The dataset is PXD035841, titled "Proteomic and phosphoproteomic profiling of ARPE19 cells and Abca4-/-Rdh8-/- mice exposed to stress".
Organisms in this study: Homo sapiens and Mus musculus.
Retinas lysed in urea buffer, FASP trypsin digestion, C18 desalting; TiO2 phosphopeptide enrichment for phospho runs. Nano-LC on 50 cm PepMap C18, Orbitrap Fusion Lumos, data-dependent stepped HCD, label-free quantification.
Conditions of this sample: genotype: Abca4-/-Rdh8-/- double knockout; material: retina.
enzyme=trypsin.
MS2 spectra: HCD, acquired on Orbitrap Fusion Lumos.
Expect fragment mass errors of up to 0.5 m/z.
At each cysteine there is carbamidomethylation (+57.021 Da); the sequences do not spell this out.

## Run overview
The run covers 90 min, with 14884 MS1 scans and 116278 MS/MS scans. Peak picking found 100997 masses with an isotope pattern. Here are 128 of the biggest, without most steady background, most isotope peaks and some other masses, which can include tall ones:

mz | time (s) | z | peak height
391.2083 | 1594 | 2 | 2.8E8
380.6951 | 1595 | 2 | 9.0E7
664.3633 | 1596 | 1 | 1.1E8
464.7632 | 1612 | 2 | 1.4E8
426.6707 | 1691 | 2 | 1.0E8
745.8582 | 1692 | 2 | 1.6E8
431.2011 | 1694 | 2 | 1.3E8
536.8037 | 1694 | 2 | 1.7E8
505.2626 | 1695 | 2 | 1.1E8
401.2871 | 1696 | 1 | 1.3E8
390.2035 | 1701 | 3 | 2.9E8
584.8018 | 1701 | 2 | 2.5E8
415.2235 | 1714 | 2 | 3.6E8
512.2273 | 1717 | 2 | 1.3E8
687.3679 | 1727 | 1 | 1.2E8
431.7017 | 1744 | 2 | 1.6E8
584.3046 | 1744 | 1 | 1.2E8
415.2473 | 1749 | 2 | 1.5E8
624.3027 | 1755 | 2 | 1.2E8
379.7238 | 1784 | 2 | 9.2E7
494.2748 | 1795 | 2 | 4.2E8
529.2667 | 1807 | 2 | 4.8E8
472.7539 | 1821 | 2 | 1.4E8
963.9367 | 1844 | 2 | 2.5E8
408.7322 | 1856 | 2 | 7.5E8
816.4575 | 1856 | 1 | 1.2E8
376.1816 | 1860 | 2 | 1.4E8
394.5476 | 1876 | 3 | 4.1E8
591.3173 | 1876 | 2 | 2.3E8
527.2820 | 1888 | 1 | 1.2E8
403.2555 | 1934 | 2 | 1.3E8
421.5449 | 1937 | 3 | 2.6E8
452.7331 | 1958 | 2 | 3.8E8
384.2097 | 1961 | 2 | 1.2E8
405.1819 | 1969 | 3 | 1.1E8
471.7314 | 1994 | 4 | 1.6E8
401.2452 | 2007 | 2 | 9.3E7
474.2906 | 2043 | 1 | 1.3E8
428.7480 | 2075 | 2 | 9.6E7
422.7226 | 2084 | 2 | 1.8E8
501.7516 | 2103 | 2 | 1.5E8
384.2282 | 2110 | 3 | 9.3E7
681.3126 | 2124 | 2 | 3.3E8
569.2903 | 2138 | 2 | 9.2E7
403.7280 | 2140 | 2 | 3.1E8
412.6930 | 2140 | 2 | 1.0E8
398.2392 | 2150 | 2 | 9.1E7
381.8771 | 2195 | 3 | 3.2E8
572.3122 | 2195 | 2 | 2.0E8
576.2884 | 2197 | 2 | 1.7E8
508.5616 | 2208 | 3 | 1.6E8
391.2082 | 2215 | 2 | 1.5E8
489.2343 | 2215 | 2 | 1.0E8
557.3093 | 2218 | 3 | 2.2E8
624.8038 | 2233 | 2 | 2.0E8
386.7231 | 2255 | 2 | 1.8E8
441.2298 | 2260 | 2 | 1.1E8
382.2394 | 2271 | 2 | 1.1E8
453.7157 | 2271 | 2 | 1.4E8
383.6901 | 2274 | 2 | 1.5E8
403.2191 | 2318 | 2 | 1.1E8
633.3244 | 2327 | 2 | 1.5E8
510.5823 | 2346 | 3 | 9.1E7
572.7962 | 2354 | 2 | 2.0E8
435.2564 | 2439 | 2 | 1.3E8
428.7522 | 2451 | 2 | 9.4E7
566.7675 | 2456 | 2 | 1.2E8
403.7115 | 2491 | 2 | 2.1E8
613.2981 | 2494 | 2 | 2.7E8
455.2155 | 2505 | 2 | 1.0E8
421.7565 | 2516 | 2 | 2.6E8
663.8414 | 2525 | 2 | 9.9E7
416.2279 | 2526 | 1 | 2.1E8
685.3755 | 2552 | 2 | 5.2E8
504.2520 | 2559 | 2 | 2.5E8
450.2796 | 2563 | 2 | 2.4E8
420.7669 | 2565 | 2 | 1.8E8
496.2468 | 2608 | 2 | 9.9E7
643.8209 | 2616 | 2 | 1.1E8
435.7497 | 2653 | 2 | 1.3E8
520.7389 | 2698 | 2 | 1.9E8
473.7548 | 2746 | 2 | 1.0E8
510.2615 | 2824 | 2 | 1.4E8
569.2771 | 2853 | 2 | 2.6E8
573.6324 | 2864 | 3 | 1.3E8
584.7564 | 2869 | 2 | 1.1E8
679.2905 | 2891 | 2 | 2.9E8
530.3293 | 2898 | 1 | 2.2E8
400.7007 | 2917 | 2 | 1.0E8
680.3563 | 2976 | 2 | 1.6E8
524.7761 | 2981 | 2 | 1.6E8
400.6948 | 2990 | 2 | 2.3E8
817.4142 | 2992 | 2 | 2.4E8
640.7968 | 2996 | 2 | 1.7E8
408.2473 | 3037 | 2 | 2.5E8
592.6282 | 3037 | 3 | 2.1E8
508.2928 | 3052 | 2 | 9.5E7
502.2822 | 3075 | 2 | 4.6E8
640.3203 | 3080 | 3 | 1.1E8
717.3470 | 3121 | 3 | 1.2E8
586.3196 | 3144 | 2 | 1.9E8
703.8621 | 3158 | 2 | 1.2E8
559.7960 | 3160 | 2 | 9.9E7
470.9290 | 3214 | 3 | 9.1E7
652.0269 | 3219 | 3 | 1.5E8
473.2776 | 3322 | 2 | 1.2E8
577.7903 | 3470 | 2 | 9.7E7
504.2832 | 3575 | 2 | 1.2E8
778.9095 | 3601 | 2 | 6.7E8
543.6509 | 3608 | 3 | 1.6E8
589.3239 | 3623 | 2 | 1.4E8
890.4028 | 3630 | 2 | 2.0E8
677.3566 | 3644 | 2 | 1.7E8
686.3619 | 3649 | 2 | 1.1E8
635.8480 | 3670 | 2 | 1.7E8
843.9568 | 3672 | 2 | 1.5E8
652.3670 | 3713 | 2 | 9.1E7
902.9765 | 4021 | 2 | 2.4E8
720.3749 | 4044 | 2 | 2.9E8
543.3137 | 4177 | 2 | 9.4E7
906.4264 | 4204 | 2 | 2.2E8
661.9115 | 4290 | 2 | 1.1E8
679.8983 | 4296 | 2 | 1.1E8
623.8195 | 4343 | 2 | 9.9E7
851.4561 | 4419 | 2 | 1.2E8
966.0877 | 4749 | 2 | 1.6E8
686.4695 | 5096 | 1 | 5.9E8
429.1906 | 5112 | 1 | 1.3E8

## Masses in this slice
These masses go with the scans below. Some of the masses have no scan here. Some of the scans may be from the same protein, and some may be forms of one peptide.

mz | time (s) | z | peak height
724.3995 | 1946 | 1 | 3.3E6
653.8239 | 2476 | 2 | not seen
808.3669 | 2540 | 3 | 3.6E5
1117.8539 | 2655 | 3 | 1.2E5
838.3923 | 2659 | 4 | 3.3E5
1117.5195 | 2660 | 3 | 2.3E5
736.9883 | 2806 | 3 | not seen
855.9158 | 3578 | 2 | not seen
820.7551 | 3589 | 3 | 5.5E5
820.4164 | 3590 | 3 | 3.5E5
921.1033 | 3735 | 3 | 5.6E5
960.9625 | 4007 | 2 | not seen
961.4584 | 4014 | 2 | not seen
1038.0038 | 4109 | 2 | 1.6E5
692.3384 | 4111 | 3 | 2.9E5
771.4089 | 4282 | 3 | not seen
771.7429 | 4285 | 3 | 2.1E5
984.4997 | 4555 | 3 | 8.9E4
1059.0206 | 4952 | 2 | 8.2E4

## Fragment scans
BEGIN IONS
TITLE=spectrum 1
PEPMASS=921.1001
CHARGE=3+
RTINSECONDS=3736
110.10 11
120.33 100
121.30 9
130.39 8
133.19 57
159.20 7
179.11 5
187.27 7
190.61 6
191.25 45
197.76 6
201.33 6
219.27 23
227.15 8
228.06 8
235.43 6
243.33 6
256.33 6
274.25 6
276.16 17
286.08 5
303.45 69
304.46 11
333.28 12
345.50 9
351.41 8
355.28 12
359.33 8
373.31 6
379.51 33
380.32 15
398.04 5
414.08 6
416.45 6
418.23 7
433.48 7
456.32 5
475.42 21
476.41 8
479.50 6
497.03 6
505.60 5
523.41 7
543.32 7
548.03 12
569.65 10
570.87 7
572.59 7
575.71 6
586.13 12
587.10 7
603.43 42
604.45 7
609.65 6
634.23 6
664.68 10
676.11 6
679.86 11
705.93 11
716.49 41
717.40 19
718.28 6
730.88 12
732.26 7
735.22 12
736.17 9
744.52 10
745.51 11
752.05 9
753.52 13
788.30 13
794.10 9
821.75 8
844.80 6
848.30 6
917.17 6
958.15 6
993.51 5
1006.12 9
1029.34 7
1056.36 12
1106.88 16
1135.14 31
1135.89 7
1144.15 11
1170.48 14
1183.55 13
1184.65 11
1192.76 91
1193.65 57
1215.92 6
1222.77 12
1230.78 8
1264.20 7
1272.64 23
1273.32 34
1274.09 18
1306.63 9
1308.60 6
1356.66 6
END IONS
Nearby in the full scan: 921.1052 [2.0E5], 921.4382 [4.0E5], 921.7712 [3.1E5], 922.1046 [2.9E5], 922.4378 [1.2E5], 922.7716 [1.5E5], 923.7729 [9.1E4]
Proposed peptide: FACN(deam)GTVIEHPEYGEVIQLQGDQR (prob. 60%); FACNGTVIEHPEYGEVIQ(deam)LQGDQR (prob. 20%); FACNGTVIEHPEYGEVIQLQ(deam)GDQR (prob. 5%); another sequence or form (prob. 15%)
The fragments leave the site open.
Fragment matches for the first candidate:
120.33 F immonium
303.45 y2
191.25 a2
603.43 y5
716.49 y6
219.27 b2
475.42 y4
717.40 y6 13C
1144.15 b20^2
110.10 H immonium
1006.12 y17^2
476.41 y4 13C
418.23 y3
604.45 y5 13C
201.33 b2-H2O
1356.66 b12
479.50 y8^2
993.51 b9

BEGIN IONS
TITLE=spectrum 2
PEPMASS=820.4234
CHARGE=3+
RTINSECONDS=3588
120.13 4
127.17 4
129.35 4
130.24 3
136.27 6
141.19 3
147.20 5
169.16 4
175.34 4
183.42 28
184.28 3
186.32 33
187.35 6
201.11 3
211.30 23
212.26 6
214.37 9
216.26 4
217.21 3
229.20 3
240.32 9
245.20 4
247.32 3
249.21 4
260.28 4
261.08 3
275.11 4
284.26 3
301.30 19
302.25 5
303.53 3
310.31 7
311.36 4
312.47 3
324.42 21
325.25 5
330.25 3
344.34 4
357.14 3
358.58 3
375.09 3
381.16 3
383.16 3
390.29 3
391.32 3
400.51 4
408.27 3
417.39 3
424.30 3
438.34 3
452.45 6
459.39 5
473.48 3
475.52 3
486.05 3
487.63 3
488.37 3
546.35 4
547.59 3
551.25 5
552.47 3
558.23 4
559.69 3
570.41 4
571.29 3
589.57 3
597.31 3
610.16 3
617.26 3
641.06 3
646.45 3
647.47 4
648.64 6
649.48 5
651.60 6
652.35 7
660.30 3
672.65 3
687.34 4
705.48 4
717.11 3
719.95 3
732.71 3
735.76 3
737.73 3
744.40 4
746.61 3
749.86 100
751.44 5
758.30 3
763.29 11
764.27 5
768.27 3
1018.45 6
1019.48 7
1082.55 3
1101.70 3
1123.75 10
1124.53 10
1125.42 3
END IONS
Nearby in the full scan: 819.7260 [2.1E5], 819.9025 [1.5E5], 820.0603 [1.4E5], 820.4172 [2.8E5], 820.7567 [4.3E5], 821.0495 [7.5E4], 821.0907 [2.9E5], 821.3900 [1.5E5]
Proposed peptide: NVPILYTASQACLQHPDVAAYK (prob. 98%)
Fragment matches:
749.86 y20^3
186.32 a2
763.29 y7
1123.75 y20^2 or y10-H2O
214.37 b2
310.31 y2
452.45 y4
136.27 Y immonium
147.20 y1
764.27 y7 13C
424.30 b4

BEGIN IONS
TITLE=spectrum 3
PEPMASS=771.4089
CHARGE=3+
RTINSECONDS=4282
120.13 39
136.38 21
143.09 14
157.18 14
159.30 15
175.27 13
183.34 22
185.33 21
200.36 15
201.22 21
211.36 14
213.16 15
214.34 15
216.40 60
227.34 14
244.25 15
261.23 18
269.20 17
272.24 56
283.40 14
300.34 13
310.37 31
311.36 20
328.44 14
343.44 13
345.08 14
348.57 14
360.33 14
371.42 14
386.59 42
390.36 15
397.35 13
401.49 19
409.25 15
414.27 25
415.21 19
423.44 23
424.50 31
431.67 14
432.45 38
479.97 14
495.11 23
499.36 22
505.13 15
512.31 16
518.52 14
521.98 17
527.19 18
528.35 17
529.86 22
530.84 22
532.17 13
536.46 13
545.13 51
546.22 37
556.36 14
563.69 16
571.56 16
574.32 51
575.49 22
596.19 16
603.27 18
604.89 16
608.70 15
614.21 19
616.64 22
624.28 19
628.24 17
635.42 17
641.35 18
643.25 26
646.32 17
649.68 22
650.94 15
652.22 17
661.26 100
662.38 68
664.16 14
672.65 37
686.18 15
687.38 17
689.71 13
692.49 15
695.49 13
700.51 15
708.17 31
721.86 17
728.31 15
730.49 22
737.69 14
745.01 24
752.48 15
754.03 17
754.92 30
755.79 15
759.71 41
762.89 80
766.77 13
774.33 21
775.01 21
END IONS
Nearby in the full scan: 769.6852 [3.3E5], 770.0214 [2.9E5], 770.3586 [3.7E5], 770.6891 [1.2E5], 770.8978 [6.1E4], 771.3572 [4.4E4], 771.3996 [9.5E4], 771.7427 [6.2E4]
Proposed peptide: NTSEIPLVLVGTQDAISSTNPR (prob. 99%)
Fragment matches:
661.26 y6
272.24 y2
574.32 y5
545.13 b5 or y10^2
575.49 y5 13C
774.33 y7
175.27 y1

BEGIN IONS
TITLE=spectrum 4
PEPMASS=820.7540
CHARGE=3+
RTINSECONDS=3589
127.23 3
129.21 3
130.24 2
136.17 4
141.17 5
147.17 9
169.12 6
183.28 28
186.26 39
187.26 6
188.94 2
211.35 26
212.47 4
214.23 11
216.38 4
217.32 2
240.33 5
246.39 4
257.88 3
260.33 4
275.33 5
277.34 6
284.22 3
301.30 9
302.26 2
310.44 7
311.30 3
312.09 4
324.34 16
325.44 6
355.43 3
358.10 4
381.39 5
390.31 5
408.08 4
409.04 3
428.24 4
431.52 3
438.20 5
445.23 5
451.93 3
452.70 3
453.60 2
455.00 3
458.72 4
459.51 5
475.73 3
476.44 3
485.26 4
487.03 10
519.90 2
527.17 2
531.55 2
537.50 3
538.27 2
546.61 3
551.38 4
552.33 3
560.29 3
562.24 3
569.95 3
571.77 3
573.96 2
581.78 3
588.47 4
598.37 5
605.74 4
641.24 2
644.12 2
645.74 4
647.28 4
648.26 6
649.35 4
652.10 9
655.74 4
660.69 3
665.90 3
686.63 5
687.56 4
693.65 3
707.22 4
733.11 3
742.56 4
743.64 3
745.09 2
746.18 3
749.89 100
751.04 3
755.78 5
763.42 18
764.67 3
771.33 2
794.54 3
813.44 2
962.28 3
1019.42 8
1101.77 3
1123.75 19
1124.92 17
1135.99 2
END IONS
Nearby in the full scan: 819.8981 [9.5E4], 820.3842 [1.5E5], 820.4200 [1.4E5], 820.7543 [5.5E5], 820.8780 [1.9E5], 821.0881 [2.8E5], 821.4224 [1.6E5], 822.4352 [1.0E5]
Proposed peptide: NVPILYTASQACLQHPDVAAYK isolated at M+1 (prob. 85%); another sequence or form (prob. 15%)
Fragment matches:
186.26 a2
1123.75 y20^2 or y10-H2O
763.42 y7
214.23 b2
147.17 y1
381.39 y3
551.38 y5
136.17 Y immonium
537.50 b5

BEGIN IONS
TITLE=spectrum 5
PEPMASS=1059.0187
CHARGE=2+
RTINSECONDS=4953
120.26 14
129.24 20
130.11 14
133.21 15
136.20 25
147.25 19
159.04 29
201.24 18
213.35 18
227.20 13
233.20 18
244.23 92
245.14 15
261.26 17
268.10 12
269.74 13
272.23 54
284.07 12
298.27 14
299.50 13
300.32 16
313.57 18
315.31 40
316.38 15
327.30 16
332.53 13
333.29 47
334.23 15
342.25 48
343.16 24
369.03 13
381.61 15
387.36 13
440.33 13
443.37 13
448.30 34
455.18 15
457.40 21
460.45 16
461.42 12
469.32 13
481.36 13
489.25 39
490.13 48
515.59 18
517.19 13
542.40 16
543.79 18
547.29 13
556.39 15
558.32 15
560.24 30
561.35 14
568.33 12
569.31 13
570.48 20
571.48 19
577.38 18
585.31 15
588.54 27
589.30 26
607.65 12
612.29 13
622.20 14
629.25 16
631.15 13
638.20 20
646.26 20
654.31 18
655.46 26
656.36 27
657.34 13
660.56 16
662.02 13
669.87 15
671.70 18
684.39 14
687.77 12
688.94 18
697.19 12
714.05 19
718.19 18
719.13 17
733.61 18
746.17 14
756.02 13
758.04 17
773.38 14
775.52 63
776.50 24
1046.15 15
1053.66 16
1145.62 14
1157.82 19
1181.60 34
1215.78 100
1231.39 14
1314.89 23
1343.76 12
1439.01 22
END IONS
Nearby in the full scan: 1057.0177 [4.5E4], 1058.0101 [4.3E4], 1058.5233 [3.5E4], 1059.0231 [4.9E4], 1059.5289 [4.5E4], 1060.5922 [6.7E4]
Proposed peptide: DQAPDEFVGLGLVGGN(deam)VDWK (prob. 40%); DQAPDEFVGLGLVGGNVDWK isolated at M+1 (prob. 10%); another sequence or form (prob. 50%)
Either deamidation, or the instrument picked a heavier isotope.
Fragment matches for the first candidate:
1215.78 y12
244.23 b2
775.52 a7
333.29 y2
315.31 b3 or y2-H2O
448.30 y3
656.36 b6
776.50 y7
1314.89 y13
129.24 y1-H2O
147.25 y1
298.27 b3-NH3
120.26 F immonium
547.29 y4
657.34 b6 13C
227.20 b2-NH3

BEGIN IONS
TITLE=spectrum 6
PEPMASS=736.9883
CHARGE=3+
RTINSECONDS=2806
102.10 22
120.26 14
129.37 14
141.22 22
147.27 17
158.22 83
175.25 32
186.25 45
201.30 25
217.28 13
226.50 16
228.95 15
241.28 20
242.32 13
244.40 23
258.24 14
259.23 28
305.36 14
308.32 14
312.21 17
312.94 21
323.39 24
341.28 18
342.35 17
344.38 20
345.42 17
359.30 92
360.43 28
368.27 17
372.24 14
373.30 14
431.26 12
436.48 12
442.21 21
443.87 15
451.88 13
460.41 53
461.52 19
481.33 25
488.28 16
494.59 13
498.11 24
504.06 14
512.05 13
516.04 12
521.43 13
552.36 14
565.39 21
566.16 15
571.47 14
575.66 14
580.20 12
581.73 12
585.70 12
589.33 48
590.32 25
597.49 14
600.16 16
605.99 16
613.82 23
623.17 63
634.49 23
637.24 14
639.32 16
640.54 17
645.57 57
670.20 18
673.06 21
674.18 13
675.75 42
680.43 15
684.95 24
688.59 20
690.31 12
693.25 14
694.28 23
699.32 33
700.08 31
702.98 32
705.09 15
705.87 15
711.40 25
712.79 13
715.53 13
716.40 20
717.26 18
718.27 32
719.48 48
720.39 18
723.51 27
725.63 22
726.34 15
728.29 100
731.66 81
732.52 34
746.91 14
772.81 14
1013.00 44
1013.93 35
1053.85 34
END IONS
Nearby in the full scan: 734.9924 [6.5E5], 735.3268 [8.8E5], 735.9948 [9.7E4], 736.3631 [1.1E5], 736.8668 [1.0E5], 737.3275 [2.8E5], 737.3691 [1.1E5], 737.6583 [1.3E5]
Proposed peptide: none found

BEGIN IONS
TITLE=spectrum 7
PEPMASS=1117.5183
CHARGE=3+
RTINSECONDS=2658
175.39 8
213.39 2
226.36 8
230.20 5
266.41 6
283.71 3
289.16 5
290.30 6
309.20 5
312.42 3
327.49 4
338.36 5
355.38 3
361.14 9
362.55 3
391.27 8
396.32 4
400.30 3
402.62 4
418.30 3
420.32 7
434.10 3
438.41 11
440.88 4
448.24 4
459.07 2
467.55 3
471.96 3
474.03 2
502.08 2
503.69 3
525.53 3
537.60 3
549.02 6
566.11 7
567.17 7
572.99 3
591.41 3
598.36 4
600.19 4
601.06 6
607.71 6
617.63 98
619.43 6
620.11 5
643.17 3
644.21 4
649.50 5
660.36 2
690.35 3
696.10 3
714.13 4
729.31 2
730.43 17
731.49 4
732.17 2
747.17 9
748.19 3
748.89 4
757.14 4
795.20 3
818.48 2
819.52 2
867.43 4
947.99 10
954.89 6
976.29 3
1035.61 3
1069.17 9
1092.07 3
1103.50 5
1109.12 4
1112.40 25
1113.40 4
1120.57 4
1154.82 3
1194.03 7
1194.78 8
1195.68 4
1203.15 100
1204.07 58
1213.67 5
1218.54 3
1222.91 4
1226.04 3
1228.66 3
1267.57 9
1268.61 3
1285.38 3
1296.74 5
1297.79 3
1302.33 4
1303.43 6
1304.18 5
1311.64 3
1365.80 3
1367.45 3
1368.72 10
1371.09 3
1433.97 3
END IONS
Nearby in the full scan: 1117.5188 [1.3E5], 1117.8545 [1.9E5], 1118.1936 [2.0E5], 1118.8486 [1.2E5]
Proposed peptide: KCEAEEAEPPAATQPQTSETQISHLPESER (prob. 99%)
Fragment matches:
617.63 y5
730.43 y6
747.17 b6
1267.57 y23^2
391.27 y3
289.16 b2
1296.74 y11
867.43 y7
731.49 y6 13C
748.19 b6 13C
418.30 b3
1297.79 y11 13C
818.48 b7

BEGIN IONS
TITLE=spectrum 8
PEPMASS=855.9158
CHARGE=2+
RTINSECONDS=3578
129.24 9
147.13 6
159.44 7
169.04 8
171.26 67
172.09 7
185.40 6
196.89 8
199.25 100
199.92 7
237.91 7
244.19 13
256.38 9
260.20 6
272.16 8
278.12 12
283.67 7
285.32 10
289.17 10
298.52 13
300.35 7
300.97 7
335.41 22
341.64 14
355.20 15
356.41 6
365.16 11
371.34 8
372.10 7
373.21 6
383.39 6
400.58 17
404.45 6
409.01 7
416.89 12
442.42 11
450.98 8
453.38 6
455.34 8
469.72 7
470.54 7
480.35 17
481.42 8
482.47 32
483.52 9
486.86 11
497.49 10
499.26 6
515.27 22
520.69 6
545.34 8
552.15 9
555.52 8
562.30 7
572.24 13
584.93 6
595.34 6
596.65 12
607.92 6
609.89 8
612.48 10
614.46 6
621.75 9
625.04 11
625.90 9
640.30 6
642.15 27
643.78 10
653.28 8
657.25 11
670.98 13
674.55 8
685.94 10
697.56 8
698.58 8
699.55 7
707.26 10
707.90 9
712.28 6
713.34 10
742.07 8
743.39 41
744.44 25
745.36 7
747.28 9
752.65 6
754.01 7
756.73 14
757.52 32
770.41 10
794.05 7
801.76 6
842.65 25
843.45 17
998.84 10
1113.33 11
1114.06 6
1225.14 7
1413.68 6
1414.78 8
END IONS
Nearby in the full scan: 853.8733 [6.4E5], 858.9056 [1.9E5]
Proposed peptide: VVVGDQDGVVTCFGMK (prob. 99%)
Fragment matches:
199.25 b2
171.26 a2
743.39 y6
482.47 y4
642.15 y5
842.65 y7
744.44 y6 13C
335.41 y3
843.45 y7 13C
355.20 b4
298.52 b3
278.12 y2
442.42 a5
713.34 b7
770.41 b8
483.52 y4 13C
129.24 y1-H2O
147.13 y1
260.20 y2-H2O
1413.68 y13

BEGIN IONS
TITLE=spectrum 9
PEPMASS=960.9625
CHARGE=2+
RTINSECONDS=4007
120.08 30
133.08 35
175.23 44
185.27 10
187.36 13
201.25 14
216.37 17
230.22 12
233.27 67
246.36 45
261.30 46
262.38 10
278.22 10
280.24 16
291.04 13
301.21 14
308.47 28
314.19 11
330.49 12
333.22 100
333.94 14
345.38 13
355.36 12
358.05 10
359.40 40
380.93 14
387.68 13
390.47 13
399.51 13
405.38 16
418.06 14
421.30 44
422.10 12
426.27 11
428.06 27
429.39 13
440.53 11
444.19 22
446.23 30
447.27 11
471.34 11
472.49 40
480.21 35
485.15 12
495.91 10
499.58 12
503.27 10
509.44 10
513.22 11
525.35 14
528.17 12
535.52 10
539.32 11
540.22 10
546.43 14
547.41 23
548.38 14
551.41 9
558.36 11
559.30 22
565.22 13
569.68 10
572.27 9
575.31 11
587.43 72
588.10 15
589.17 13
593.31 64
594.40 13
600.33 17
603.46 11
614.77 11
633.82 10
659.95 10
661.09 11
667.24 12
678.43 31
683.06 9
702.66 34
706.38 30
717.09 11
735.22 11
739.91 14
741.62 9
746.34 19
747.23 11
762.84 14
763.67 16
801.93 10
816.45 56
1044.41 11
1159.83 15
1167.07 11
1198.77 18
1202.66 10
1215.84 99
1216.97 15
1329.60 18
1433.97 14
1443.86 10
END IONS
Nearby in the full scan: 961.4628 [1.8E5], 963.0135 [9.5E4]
Proposed peptide: IFCGDLGNEVNDDILAR (prob. 99%)
Fragment matches:
1215.84 y11
587.43 y5
233.27 a2
593.31 b5
816.45 y7
261.30 b2
246.36 y2
421.30 b3
175.23 y1
472.49 y4
359.40 y3
702.66 y6
678.43 a6
120.08 F immonium
706.38 b6
1216.97 y11 13C
594.40 b5 13C
422.10 b3 13C
575.31 b5-H2O
1443.86 y13
1202.66 b11-NH3

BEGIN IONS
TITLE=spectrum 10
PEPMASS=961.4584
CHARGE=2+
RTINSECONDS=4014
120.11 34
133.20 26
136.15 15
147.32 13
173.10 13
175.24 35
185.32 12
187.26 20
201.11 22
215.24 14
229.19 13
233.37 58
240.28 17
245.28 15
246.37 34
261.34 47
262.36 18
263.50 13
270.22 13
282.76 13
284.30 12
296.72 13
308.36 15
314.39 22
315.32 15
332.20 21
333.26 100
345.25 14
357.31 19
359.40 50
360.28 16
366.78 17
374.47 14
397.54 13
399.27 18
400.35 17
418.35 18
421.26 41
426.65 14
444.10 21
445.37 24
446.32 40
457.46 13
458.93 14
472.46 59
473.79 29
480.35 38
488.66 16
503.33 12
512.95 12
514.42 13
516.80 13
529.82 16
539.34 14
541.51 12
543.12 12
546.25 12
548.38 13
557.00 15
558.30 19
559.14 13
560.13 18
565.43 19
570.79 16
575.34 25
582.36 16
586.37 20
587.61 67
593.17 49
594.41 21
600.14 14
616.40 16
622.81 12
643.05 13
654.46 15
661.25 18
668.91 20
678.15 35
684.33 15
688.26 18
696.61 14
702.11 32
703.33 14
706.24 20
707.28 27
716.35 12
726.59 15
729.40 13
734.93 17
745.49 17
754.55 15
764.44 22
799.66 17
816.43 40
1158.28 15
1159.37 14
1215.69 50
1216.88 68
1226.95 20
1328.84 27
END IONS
Proposed peptide: IFCGDLGNEVNDDILAR isolated at M+1 (prob. 85%); another sequence or form (prob. 15%)
Fragment matches:
587.61 y5
472.46 y4
233.37 a2
1215.69 y11
359.40 y3
593.17 b5
261.34 b2
421.26 b3
816.43 y7
175.24 y1
120.11 F immonium
246.37 y2
1328.84 y12
575.34 b5-H2O
565.43 a5
745.49 b7-H2O
360.28 y3 13C

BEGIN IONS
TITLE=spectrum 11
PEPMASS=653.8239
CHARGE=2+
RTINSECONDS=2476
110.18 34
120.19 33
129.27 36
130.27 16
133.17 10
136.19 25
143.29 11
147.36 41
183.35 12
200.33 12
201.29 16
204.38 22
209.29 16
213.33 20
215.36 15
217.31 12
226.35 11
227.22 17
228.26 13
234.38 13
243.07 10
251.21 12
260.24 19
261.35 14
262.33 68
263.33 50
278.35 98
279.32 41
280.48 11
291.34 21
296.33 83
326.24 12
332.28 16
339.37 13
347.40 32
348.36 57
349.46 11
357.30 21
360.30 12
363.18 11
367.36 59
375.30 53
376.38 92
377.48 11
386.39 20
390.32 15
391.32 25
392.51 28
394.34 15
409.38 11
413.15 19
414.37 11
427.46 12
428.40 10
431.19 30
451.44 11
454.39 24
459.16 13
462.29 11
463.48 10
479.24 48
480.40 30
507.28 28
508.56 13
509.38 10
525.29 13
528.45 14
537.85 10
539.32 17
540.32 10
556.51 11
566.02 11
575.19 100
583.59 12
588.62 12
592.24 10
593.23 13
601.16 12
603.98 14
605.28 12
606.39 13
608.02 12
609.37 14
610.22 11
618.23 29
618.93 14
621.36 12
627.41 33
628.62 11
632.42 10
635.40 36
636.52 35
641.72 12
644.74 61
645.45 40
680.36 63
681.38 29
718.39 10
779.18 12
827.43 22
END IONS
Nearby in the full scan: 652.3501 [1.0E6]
Proposed peptide: ASHALFPEYSGK (prob. 99%)
Fragment matches:
575.19 y10^2
278.35 b3-H2O
296.33 b3
680.36 y6
644.74 precursor-H2O^2
367.36 b4
147.36 y1
129.27 y1-H2O
110.18 H immonium
120.19 F immonium
627.41 b6
681.38 y6 13C
136.19 Y immonium
454.39 y4
827.43 y7
204.38 y2
291.34 y3
339.37 a4
583.59 y5
462.29 b5-H2O

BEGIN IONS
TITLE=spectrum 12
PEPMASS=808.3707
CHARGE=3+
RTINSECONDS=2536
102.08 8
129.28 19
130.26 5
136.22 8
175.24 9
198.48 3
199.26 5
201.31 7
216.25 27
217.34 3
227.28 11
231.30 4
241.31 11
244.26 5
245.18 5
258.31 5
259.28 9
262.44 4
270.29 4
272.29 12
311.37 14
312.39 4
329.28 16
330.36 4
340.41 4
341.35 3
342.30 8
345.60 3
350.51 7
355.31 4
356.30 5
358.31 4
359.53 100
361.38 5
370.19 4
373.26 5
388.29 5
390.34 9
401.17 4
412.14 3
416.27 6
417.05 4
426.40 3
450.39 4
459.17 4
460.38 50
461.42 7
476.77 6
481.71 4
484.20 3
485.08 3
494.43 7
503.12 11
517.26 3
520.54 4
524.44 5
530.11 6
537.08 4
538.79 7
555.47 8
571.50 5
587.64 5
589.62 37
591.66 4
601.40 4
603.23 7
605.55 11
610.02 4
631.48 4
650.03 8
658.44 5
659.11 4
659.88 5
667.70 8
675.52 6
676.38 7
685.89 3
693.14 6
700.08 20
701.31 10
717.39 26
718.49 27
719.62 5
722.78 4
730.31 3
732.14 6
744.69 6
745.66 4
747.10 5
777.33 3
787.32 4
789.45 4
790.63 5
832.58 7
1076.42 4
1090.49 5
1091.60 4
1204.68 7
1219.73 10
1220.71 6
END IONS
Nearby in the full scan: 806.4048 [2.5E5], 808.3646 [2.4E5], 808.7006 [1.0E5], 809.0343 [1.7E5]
Proposed peptide: SKLPEYSQAAEEEEDQETPSR (prob. 99%)
Fragment matches:
460.38 y4
589.62 y5
718.49 b6
216.25 b2
717.39 y6
329.28 b3
311.37 b3-H2O
503.12 b9^2
1219.73 y10
175.24 y1
667.70 b12^2
136.22 Y immonium
555.47 b5
342.30 y3-NH3
1204.68 b11
461.42 y4 13C
832.58 y7
1220.71 y10 13C
719.62 b6 13C
244.26 y2-H2O
199.26 b2-NH3
1090.49 y9
1091.60 y9 13C
426.40 b4

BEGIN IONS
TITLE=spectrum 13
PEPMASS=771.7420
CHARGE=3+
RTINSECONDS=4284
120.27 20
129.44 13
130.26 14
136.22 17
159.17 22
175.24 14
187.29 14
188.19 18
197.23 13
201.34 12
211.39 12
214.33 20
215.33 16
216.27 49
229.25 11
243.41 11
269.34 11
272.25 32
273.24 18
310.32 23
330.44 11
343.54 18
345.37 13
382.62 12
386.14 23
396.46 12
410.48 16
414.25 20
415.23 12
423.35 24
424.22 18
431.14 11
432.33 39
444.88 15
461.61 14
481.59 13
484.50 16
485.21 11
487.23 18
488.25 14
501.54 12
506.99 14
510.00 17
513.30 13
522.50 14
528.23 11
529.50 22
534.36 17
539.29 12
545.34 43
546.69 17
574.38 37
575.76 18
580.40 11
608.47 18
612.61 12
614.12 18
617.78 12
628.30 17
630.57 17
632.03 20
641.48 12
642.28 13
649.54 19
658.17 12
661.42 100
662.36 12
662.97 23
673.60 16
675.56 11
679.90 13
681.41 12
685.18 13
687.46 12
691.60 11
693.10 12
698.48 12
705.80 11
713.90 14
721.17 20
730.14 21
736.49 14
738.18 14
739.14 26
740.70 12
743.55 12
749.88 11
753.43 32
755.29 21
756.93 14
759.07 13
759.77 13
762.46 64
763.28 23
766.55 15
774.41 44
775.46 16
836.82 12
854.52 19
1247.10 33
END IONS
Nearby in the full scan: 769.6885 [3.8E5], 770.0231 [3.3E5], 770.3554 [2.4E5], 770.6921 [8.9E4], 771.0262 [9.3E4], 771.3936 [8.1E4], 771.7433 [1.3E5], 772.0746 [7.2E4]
Proposed peptide: NTSEIPLVLVGTQDAISSTNPR isolated at M+1 (prob. 85%); another sequence or form (prob. 15%)
Fragment matches:
661.42 y6
216.27 b2
774.41 y7
545.34 b5
432.33 b4
574.38 y5
272.25 y2
386.14 y3
730.14 y14^2
414.25 b4-H2O
854.52 b8
188.19 a2
487.23 y4
775.46 y7 13C
673.60 y13^2
175.24 y1
642.28 b6
662.36 y6 13C

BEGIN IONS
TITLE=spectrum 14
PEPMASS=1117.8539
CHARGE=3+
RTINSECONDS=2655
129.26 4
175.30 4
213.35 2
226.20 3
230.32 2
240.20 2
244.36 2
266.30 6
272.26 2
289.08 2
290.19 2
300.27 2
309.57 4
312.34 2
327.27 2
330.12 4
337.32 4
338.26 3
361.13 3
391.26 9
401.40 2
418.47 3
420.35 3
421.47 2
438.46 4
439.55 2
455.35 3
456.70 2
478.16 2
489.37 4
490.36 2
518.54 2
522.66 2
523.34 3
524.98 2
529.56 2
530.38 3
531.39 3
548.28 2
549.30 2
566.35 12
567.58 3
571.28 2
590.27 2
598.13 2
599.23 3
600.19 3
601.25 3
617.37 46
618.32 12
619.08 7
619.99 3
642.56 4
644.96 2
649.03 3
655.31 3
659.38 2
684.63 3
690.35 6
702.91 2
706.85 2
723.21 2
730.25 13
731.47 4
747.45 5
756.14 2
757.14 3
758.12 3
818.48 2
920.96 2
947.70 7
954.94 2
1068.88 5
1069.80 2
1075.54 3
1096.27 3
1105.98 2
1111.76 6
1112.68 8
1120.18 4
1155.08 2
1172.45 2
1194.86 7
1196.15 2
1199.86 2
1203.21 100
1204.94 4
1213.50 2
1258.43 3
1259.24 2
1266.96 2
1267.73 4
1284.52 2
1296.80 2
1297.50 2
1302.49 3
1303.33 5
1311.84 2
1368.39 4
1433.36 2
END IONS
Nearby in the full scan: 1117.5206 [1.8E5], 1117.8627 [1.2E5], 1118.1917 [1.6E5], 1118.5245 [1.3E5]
Proposed peptide: KCEAEEAEPPAATQPQ(deam)TSETQISHLPESER (prob. 20%); KCEAEEAEPPAATQ(deam)PQTSETQISHLPESER (prob. 15%); KCEAEEAEPPAATQPQTSETQ(deam)ISHLPESER (prob. 5%); another sequence or form (prob. 60%)
The fragments leave the site open.
Fragment matches for the first candidate:
1203.21 y22^2
617.37 y5
730.25 b6-NH3 or y6
391.26 y3
747.45 b6
489.37 b4
1267.73 y23^2
175.30 y1
818.48 b7
1311.84 b24^2
490.36 b4 13C

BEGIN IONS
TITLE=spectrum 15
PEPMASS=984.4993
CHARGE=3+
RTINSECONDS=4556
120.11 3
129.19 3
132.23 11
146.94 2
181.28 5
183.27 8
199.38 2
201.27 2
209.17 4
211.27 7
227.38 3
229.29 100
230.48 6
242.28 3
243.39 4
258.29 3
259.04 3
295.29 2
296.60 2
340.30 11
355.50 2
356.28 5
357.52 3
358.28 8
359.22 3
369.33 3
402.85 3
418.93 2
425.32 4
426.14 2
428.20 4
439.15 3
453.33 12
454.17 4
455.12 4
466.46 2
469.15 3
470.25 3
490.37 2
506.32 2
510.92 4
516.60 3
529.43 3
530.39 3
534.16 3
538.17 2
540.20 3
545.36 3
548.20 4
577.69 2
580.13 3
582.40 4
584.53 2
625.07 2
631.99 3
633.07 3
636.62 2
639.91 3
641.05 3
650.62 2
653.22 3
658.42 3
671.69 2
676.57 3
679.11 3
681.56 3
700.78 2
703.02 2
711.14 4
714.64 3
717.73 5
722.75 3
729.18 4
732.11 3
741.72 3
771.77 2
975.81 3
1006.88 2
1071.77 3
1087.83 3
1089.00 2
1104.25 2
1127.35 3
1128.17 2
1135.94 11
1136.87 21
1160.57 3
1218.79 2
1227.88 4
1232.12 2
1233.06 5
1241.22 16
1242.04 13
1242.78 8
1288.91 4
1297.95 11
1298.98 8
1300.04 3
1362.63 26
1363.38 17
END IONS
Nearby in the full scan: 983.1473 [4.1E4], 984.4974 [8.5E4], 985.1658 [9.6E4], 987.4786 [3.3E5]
Proposed peptide: no confident match

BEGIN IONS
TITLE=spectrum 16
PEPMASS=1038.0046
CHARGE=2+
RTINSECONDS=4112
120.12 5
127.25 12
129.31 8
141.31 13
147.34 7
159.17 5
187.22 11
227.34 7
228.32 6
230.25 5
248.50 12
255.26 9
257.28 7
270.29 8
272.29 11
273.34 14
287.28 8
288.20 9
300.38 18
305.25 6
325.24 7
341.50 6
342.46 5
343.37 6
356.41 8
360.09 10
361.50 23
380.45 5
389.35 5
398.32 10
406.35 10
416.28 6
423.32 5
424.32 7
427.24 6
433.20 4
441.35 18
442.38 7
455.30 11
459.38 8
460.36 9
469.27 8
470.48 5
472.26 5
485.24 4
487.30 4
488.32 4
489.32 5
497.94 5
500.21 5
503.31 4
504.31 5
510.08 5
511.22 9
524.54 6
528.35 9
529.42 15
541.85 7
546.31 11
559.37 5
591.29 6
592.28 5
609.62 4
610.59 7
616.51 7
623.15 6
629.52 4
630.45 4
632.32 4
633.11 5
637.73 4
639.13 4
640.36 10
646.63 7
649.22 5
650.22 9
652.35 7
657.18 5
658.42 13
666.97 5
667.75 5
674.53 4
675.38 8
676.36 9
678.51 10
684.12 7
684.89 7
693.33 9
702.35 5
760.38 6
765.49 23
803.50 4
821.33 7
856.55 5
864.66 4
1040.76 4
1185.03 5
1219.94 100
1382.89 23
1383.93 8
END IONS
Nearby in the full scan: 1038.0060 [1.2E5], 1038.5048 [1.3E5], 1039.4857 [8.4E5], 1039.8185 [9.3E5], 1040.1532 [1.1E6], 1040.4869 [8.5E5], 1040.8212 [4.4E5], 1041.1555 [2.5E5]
Proposed peptide: GETK(carb)SFYPEEVSSMVLTK (prob. 90%)
Fragment matches:
1219.94 y11
765.49 y7
361.50 y3
1382.89 y12
441.35 b4-H2O
529.42 b5-NH3
248.50 y2
187.22 b2
546.31 b5
678.51 y6
528.35 b5-H2O
676.36 b6-NH3
460.36 y4
693.33 b6
288.20 b3
270.29 b3-H2O
675.38 b6-H2O
129.31 y1-H2O
1383.93 y12 13C
459.38 b4
147.34 y1
343.37 y3-H2O
230.25 y2-H2O
120.12 F immonium
159.17 a2
856.55 b7
864.66 y8

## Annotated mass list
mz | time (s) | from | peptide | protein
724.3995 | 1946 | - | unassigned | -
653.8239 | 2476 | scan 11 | ASHALFPEYSGK | a variant or close relative of Acin1
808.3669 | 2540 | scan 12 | SKLPEYSQAAEEEEDQETPSR | a variant or close relative of Acin1
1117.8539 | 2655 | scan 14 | KCEAEEAEPPAATQPQ(deam)TSETQISHLPESER (only a guess) | a variant or close relative of Acin1, if the peptide is right
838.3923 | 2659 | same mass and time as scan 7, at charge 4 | KCEAEEAEPPAATQPQTSETQISHLPESER | a variant or close relative of Acin1
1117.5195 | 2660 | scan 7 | KCEAEEAEPPAATQPQTSETQISHLPESER | a variant or close relative of Acin1
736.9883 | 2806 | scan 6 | unassigned | -
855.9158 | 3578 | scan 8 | VVVGDQDGVVTCFGMK | a variant or close relative of Bbs7
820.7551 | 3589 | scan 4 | NVPILYTASQACLQHPDVAAYK isolated at M+1 | Ctnna1
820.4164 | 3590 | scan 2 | NVPILYTASQACLQHPDVAAYK | Ctnna1
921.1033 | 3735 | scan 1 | FACN(deam)GTVIEHPEYGEVIQLQGDQR (site uncertain) | Eif1 (or a close relative)
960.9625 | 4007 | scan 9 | IFCGDLGNEVNDDILAR | Rbm42
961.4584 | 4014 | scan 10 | IFCGDLGNEVNDDILAR isolated at M+1 | Rbm42
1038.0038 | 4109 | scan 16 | GETK(carb)SFYPEEVSSMVLTK | Hspa8
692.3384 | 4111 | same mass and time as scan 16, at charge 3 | GETK(carb)SFYPEEVSSMVLTK | Hspa8
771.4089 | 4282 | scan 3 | NTSEIPLVLVGTQDAISSTNPR | Agap1
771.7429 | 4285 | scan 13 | NTSEIPLVLVGTQDAISSTNPR isolated at M+1 | Agap1
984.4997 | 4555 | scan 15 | unassigned | -
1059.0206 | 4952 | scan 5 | DQAPDEFVGLGLVGGN(deam)VDWK (only a guess) | Arfgef1, if the peptide is right

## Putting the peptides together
- Scans 7, 11 and 12: 3 peptides of Apoptotic chromatin condensation inducer in the nucleus (Acin1, Q9JIX8) or of its close relatives. Scan 14 may belong here too.